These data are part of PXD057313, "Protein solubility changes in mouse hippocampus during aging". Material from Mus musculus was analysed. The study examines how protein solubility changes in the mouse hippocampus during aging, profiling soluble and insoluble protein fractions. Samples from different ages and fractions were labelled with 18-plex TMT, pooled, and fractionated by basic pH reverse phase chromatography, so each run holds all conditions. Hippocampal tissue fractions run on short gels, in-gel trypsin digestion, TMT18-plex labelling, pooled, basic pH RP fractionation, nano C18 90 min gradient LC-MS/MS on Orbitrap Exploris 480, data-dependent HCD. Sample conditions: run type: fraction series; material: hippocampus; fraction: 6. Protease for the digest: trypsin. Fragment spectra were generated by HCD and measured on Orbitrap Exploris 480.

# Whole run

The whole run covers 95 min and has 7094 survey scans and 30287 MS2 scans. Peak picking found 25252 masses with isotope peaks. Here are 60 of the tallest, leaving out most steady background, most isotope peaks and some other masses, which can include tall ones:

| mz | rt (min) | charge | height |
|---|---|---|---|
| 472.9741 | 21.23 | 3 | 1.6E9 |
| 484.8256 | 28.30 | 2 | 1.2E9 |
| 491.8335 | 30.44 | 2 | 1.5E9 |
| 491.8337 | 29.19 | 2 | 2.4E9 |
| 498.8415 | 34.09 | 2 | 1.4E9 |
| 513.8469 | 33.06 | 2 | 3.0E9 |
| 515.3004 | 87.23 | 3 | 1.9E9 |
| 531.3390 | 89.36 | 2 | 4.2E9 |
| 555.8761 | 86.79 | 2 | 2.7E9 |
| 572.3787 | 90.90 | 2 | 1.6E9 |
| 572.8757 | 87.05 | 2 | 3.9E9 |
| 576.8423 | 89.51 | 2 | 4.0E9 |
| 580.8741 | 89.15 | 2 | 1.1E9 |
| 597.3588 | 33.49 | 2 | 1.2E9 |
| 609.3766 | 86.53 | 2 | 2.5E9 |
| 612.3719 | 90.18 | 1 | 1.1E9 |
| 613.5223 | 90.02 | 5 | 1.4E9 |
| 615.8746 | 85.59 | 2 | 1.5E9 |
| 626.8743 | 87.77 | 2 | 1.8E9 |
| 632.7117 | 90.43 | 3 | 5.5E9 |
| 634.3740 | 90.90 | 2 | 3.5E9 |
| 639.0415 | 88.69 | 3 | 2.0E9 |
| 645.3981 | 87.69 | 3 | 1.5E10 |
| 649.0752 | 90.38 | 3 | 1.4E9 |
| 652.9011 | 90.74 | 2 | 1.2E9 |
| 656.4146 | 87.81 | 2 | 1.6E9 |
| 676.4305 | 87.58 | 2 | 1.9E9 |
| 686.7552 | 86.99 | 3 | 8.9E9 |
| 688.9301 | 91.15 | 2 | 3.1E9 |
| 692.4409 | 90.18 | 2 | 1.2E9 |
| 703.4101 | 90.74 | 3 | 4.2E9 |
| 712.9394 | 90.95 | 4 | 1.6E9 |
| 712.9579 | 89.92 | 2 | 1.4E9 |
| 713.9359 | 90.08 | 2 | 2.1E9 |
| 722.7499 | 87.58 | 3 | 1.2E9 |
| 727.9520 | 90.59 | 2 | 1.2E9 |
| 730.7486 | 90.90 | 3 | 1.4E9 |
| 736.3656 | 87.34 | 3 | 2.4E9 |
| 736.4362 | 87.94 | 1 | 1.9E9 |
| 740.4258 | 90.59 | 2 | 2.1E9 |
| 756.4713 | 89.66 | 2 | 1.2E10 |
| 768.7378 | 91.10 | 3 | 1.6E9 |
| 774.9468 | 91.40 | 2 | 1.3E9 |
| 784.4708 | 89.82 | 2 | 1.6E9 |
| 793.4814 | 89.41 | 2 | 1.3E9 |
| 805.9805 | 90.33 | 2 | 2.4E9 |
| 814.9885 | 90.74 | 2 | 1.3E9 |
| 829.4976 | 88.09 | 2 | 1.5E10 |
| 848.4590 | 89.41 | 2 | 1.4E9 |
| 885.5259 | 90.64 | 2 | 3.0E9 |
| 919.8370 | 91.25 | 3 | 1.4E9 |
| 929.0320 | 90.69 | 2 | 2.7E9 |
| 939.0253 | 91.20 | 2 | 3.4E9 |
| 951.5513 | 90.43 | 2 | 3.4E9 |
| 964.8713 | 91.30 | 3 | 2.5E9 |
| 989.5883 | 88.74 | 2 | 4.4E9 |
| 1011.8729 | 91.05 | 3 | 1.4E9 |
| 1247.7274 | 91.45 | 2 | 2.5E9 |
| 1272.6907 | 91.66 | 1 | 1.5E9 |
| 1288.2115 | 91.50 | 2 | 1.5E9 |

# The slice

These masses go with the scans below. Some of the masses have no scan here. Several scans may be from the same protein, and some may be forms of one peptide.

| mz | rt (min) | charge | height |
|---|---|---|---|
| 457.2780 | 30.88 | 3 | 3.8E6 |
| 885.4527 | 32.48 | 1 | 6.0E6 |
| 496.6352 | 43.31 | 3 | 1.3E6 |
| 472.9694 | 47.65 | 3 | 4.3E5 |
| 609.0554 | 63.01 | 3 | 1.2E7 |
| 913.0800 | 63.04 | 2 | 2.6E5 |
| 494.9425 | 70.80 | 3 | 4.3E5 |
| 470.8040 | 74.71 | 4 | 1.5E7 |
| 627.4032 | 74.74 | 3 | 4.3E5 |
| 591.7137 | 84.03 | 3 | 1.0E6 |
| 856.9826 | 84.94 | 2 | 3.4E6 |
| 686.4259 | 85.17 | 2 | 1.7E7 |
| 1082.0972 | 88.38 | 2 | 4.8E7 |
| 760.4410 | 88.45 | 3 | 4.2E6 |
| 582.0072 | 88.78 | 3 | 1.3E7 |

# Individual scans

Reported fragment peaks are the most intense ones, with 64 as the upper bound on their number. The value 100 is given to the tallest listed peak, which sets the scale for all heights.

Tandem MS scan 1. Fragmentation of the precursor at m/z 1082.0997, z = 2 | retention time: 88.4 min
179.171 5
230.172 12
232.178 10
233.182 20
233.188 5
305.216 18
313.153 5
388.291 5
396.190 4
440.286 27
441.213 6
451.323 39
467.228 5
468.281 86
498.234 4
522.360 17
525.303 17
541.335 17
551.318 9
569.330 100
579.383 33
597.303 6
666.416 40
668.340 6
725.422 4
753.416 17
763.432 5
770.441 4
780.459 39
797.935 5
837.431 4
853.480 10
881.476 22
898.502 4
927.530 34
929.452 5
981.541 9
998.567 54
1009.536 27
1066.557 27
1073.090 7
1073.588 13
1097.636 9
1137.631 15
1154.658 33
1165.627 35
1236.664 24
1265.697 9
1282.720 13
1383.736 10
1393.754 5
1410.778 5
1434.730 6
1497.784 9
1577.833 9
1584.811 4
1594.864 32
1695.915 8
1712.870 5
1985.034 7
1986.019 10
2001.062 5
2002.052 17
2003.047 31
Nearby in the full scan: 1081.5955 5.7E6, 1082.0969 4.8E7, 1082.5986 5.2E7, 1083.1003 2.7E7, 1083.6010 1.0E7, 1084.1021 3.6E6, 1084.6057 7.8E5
Matched peaks: 451.323 y1 | 522.360 y2 | 579.383 y3 | 666.416 y4 | 780.459 y5 | 927.530 y6 | 998.567 y7 | 1097.636 y8 | 1154.658 y9 | 1282.720 y10 | 1410.778 y11 | 1594.864 y13 | 797.935 y13++ | 1695.915 y14 | 468.281 b1 | 569.330 b2 | 753.416 b4 | 881.476 b5 | 1009.536 b6 | 1066.557 b7 | 1165.627 b8 | 1236.664 b9 | 1383.736 b10 | 1497.784 b11 | 1584.811 b12 | 1712.870 b14 | 763.432 y5-NH3 | 981.541 y7-NH3 | 1137.631 y9-NH3 | 1265.697 y10-NH3 | 1393.754 y11-NH3 | 1577.833 y13-NH3 | 551.318 b2-H2O | 440.286 a1 | 541.335 a2 | 725.422 a4 | 853.480 a5 | 1073.090 p-H2O++ | 1073.588 p-NH3++ | 313.153 internal-PSQ | 441.213 internal-PSQQ | 498.234 internal-PSQQG | 597.303 internal-PSQQGV | 305.216 cleaved tag
Best candidate: [+304.2071]-YTPSQQGVAFNSGAK[+304.2071]
Estimated confidence: 99%
Source protein: SNW domain-containing protein 1 (Snw1, Q9CSN1)

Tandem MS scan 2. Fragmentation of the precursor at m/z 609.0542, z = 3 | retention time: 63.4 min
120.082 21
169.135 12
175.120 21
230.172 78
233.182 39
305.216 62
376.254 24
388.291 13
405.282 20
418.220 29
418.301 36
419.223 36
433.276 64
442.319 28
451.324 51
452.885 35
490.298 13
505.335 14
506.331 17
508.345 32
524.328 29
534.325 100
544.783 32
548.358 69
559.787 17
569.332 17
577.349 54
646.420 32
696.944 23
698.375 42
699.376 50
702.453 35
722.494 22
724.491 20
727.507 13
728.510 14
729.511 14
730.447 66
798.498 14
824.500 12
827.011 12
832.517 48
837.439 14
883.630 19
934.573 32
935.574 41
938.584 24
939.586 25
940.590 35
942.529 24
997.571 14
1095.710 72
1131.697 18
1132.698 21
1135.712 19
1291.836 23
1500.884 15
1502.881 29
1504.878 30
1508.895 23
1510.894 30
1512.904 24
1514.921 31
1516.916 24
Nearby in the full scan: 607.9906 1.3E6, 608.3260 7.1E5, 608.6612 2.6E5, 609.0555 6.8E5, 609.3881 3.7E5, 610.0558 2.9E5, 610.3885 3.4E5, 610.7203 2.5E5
Matched peaks: 451.324 y1 | 883.630 y2 | 442.319 y2++ | 1095.710 y4 | 548.358 y4++ | 1291.836 y6 | 646.420 y6++ | 696.944 y7++ | 433.276 b1 | 534.325 b2 | 730.447 b4 | 942.529 b6 | 405.282 a1 | 506.331 a2 | 702.453 a4 | 305.216 cleaved tag
Best candidate: [+304.2071]-QTPVPDK[+304.2071]K[+304.2071]
Estimated confidence: 95%
Source protein: Kinesin-like protein KIF3A (Kif3a, P28741)

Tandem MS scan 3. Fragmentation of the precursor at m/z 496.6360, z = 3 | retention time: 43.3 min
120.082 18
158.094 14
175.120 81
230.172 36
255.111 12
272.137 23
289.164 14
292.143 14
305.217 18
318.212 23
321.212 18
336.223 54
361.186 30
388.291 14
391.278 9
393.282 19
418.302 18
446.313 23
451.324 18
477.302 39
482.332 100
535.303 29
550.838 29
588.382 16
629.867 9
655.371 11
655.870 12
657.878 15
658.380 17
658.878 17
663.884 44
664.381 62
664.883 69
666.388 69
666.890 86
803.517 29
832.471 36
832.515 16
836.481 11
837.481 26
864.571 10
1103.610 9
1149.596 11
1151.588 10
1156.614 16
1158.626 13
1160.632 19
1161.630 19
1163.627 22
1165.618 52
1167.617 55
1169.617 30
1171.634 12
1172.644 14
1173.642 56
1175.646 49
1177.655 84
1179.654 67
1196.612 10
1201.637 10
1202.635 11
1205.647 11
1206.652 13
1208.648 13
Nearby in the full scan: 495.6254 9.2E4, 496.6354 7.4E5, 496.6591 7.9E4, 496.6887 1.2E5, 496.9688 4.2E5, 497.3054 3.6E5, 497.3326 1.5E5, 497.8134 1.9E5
Matched peaks: 175.120 y1 | 289.164 y2 | 535.303 y4 | 477.302 b3++ | 550.838 b4++ | 158.094 y1-NH3 | 272.137 y2-NH3 | 120.082 F immonium | 305.217 cleaved tag
Best candidate: [+304.2071]-SK[+304.2071]EFVNR
Estimated confidence: 70%
Source protein: Choline-phosphate cytidylyltransferase B (Pcyt1b, Q811Q9), if the peptide is right

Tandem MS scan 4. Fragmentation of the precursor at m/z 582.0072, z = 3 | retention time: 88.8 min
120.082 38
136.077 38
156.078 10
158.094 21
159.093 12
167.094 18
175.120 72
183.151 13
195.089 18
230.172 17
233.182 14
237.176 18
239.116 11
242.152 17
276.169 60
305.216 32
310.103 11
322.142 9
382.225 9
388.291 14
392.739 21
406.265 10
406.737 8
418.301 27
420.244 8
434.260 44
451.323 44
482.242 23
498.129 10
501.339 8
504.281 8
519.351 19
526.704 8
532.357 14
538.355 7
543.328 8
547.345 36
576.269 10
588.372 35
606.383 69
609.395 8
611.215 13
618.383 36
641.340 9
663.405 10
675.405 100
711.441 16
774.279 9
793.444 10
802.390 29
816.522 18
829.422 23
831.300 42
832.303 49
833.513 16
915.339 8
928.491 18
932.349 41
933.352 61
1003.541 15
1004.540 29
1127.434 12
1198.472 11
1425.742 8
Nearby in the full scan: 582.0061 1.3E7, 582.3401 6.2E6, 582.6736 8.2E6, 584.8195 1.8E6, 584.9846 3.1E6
Matched peaks: 175.120 y1 | 276.169 y2 | 504.281 y4 | 641.340 y5 | 829.422 y7 | 928.491 y8 | 418.301 b1 | 519.351 b2 | 606.383 b3 | 816.522 b5 | 158.094 y1-NH3 | 501.339 b2-H2O | 588.372 b3-H2O | 305.216 cleaved tag
Best candidate: [+304.2071]-LTSPIVSTHLDTR
Estimated confidence: 99%
Source protein: Ankyrin repeat domain-containing protein 13D (Ankrd13d, Q6PD24)

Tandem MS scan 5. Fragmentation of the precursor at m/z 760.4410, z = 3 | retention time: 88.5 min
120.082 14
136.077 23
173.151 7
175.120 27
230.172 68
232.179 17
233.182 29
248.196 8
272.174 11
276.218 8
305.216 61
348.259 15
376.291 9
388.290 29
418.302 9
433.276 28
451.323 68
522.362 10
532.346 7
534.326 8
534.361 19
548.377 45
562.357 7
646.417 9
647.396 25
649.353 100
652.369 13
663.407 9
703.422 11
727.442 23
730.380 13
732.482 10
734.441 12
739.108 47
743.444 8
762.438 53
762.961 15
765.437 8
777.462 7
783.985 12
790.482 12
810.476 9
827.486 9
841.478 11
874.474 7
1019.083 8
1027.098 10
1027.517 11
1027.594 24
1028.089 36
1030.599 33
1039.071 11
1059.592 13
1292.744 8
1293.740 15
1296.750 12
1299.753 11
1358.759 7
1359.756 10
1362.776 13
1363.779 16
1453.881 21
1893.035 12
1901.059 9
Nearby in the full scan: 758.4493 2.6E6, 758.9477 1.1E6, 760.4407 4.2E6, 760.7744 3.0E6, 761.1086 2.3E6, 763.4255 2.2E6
Matched peaks: 451.323 y1 | 874.474 y4 | 433.276 b1 | 534.326 b2 | 649.353 b3 | 762.438 b4 | 703.422 b7++ | 841.478 b9++ | 534.361 y2-CH4SO | 663.407 y3-CH4SO | 810.476 y4-CH4SO | 1453.881 y7-CH4SO | 734.441 a4 | 739.108 p-CH4SO+++ | 120.082 F immonium | 305.216 cleaved tag
Best candidate: [+304.2071]-QTDIPNK[+304.2071]FEM[+15.9949]K[+304.2071]
Estimated confidence: 99%
Source protein: E3 ubiquitin-protein ligase NEDD4 (Nedd4, P46935)

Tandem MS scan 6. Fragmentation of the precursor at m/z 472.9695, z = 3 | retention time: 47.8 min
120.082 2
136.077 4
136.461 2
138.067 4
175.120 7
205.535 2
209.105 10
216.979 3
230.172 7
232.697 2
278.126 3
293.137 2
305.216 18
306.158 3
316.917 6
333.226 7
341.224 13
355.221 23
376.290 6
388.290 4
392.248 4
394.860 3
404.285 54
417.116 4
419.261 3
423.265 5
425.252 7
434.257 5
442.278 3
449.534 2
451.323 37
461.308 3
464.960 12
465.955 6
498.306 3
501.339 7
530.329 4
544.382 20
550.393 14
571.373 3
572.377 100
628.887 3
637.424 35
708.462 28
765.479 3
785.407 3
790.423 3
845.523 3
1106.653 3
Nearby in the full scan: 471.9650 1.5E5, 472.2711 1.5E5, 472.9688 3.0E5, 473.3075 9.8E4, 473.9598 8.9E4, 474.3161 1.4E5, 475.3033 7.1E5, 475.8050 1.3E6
Matched peaks: 451.323 y1 | 550.393 y2 | 637.424 y3 | 708.462 y4 | 845.523 y5 | 423.265 y5++ | 404.285 b1 | 501.339 b2 | 572.377 b3 | 355.221 b4++ | 434.257 b6++ | 498.306 y7-H2O++ | 425.252 b6-H2O++ | 376.290 a1 | 544.382 a3 | 209.105 internal-AH | 306.158 internal-PAH | 305.216 cleaved tag
Best candidate: [+304.2071]-VPAHASVK[+304.2071]
Estimated confidence: 99%
Source protein: CUB and sushi domain-containing protein 3 (Csmd3, Q80T79)

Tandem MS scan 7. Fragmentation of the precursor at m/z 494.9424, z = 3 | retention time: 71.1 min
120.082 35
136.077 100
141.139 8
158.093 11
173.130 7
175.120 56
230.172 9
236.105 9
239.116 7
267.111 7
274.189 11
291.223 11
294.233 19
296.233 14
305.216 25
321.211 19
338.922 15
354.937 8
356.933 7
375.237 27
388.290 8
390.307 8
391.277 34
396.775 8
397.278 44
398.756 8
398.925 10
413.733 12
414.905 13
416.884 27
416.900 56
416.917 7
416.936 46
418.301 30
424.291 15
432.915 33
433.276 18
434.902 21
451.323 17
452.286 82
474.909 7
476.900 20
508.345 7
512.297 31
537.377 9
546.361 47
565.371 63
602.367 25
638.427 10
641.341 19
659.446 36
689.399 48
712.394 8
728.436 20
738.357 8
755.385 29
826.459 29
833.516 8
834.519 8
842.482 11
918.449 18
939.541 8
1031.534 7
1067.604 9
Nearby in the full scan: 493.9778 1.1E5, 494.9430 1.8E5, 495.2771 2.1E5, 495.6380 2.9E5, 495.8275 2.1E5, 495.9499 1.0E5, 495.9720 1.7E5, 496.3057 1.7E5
Matched peaks: 175.120 y1 | 274.189 y2 | 375.237 y3 | 512.297 y4 | 641.341 y5 | 755.385 y6 | 918.449 y7 | 1031.534 y8 | 452.286 b1 | 565.371 b2 | 728.436 b3 | 842.482 b4 | 158.093 y1-NH3 | 738.357 y6-NH3 | 424.291 a1 | 537.377 a2 | 120.082 F immonium | 136.077 Y immonium | 305.216 cleaved tag
Best candidate: [+304.2071]-FLYNEHTVR
Estimated confidence: 99%
Source protein: Isoleucine--tRNA ligase, cytoplasmic (Iars1, Q8BU30)
Likely also present: [+304.2071]-IQLHSSQVLR/3 at m/z 495.64, with 546.361 b2 | 602.367 y5 | 659.446 b3 | 689.399 y6 | 826.459 y7 | 939.541 y8 | 1067.604 y9

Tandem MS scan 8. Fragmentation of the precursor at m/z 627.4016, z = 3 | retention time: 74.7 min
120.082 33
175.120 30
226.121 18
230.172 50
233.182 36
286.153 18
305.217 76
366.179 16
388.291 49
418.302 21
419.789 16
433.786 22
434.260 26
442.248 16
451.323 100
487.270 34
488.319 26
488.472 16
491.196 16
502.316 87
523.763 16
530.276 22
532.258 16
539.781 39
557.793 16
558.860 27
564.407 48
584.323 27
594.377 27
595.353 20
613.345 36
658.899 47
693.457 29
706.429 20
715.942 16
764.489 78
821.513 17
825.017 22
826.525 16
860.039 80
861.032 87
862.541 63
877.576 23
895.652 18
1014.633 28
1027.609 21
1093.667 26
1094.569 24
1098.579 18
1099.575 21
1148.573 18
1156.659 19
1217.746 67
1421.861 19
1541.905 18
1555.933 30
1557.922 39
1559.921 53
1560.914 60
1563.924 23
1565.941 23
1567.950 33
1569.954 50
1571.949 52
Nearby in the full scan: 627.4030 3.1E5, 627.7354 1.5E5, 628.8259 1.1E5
Matched peaks: 451.323 y1 | 564.407 y2 | 693.457 y3 | 764.489 y4 | 877.576 y5 | 1014.633 y6 | 434.260 b1 | 433.786 b2++ | 502.316 b3++ | 558.860 b4++ | 594.377 b5++ | 658.899 b6++ | 305.217 cleaved tag
Best candidate: [+304.2071]-EK[+304.2071]HLAELK[+304.2071]
Estimated confidence: 99%
Source protein: Tumor protein D52 (Tpd52, Q62393)

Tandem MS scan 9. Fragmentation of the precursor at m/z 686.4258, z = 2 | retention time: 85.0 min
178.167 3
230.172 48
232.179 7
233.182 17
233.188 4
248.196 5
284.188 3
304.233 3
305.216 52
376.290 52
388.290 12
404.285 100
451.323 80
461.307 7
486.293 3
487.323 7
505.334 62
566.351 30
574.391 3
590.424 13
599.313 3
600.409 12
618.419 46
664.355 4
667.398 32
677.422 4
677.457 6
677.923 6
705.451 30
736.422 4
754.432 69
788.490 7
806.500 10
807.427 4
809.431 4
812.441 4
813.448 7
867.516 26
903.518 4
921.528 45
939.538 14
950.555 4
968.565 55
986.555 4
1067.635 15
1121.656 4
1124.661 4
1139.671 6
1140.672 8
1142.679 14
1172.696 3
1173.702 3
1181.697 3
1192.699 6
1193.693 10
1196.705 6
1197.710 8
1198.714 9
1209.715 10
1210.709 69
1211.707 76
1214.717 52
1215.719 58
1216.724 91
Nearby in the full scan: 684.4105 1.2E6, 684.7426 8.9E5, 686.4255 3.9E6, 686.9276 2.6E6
Matched peaks: 451.323 y1 | 566.351 y2 | 667.398 y3 | 754.432 y4 | 867.516 y5 | 968.565 y6 | 404.285 b1 | 505.334 b2 | 618.419 b3 | 705.451 b4 | 806.500 b5 | 921.528 b6 | 736.422 y4-H2O | 950.555 y6-H2O | 487.323 b2-H2O | 600.409 b3-H2O | 788.490 b5-H2O | 903.518 b6-H2O | 376.290 a1 | 590.424 a3 | 677.457 a4 | 677.422 p-H2O++ | 305.216 cleaved tag
Best candidate: [+304.2071]-VTLSTDK[+304.2071]
Estimated confidence: 99%
Source protein: Isoleucine--tRNA ligase, cytoplasmic (Iars1, Q8BU30)

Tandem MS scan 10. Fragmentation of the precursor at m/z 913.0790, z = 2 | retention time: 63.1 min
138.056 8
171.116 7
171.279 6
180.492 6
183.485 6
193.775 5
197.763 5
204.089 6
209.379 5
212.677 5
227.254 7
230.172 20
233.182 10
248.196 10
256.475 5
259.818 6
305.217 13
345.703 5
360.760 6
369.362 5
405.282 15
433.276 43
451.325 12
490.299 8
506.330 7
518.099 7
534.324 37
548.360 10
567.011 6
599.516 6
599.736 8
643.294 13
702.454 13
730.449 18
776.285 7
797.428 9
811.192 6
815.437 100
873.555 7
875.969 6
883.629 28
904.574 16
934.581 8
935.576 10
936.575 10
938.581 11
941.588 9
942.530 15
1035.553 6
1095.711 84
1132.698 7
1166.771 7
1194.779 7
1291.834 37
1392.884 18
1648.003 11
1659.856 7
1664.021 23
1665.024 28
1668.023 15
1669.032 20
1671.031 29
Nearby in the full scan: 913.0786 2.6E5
The same neutral mass as scan 2, at another charge and at about the same time. The peaks in common include that scan's b2, b4, b6, y1, y2, y4, y4++ and y6.
Matched peaks: 451.325 y1 | 883.629 y2 | 1095.711 y4 | 548.360 y4++ | 1194.779 y5 | 1291.834 y6 | 1392.884 y7 | 433.276 b1 | 534.324 b2 | 730.449 b4 | 942.530 b6 | 405.282 a1 | 506.330 a2 | 702.454 a4 | 904.574 p-NH3++ | 305.217 cleaved tag
Best candidate: [+304.2071]-QTPVPDK[+304.2071]K[+304.2071]
Estimated confidence: 99%
Source protein: Kinesin-like protein KIF3A (Kif3a, P28741)

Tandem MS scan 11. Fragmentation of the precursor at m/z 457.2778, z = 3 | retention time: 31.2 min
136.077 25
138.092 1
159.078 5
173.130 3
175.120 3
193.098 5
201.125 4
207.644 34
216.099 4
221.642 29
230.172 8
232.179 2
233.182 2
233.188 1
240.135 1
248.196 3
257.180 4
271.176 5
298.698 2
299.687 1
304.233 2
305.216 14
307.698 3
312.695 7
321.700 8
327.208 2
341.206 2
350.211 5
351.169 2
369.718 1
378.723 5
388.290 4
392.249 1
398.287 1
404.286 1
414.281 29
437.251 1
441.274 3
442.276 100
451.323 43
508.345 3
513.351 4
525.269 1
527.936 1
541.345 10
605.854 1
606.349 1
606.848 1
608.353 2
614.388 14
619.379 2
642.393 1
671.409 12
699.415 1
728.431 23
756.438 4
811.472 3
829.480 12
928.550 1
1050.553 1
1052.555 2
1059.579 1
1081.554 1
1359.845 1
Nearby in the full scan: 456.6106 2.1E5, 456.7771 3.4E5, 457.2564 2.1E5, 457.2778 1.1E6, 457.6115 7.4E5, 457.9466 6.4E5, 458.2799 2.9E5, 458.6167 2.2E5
Matched peaks: 451.323 y1 | 614.388 y2 | 307.698 y2++ | 671.409 y3 | 728.431 y4 | 829.480 y5 | 928.550 y6 | 442.276 b1 | 221.642 b1++ | 541.345 b2 | 271.176 b2++ | 642.393 b3 | 321.700 b3++ | 699.415 b4 | 350.211 b4++ | 756.438 b5 | 378.723 b5++ | 811.472 y5-H2O | 312.695 b3-H2O++ | 341.206 b4-H2O++ | 369.718 b5-H2O++ | 414.281 a1 | 513.351 a2 | 159.078 internal-TG | 173.130 internal-VT-CO | 201.125 internal-VT | 216.099 internal-TGG | 136.077 Y immonium | 305.216 cleaved tag
Best candidate: [+304.2071]-HVTGGYK[+304.2071]
Estimated confidence: 99%
Source protein: Sorting nexin-30 (Snx30, Q8CE50)

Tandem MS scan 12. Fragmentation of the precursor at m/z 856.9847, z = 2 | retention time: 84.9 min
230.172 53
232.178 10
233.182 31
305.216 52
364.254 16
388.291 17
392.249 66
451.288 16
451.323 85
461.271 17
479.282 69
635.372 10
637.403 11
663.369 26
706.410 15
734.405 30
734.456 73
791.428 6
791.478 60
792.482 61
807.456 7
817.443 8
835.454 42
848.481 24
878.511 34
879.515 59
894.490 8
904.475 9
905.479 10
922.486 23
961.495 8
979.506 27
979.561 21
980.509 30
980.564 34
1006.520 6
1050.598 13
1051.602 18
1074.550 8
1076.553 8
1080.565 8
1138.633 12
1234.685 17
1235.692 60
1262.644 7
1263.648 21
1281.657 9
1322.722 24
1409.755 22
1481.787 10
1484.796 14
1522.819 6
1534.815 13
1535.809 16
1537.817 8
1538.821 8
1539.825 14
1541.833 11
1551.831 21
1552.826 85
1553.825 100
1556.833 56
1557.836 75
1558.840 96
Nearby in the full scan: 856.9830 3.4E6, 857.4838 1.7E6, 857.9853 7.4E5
Matched peaks: 451.323 y1 | 637.403 y2 | 734.456 y3 | 791.478 y4 | 878.511 y5 | 979.561 y6 | 1050.598 y7 | 1234.685 y9 | 392.249 b1 | 479.282 b2 | 663.369 b4 | 734.405 b5 | 835.454 b6 | 922.486 b7 | 979.506 b8 | 1076.553 b9 | 1262.644 b10 | 461.271 b2-H2O | 817.443 b6-H2O | 904.475 b7-H2O | 961.495 b8-H2O | 364.254 a1 | 451.288 a2 | 635.372 a4 | 706.410 a5 | 807.456 a6 | 894.490 a7 | 305.216 cleaved tag | 792.482 y4 iso1 | 905.479 b7-H2O iso1 | 980.509 b8 iso1
Best candidate: [+304.2071]-SSPSATSGPWK[+304.2071]
Estimated confidence: 99%
Source protein: Chromosome alignment-maintaining phosphoprotein 1 (Champ1, Q8K327)

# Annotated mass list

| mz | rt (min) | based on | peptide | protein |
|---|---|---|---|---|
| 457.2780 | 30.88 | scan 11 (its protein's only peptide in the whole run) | [+304.2071]-HVTGGYK[+304.2071] | Snx30 (rests on one peptide) |
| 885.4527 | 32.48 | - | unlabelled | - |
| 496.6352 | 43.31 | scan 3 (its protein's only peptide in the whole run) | [+304.2071]-SK[+304.2071]EFVNR (uncertain) | Pcyt1b, if the peptide is right (rests on one peptide) |
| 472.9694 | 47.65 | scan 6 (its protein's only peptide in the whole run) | [+304.2071]-VPAHASVK[+304.2071] | Csmd3 (rests on one peptide) |
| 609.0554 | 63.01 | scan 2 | [+304.2071]-QTPVPDK[+304.2071]K[+304.2071] | Kif3a |
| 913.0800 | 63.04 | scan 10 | [+304.2071]-QTPVPDK[+304.2071]K[+304.2071] | Kif3a |
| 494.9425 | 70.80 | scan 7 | [+304.2071]-FLYNEHTVR | Iars1 |
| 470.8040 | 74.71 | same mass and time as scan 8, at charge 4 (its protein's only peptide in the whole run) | [+304.2071]-EK[+304.2071]HLAELK[+304.2071] | Tpd52 (rests on one peptide) |
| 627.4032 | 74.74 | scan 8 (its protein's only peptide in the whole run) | [+304.2071]-EK[+304.2071]HLAELK[+304.2071] | Tpd52 (rests on one peptide) |
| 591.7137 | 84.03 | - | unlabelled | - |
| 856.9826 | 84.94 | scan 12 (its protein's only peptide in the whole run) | [+304.2071]-SSPSATSGPWK[+304.2071] | Champ1 (rests on one peptide) |
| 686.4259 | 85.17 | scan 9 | [+304.2071]-VTLSTDK[+304.2071] | Iars1 |
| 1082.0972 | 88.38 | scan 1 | [+304.2071]-YTPSQQGVAFNSGAK[+304.2071] | Snw1 |
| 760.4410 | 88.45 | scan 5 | [+304.2071]-QTDIPNK[+304.2071]FEM[+15.9949]K[+304.2071] | Nedd4 |
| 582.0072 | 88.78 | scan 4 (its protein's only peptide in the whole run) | [+304.2071]-LTSPIVSTHLDTR | Ankrd13d (rests on one peptide) |

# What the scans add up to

- Scans 7 and 9: 2 peptides of Isoleucine--tRNA ligase, cytoplasmic (Iars1, Q8BU30). These scans cover residues 678-686 and 879-885 of its 1262 residues.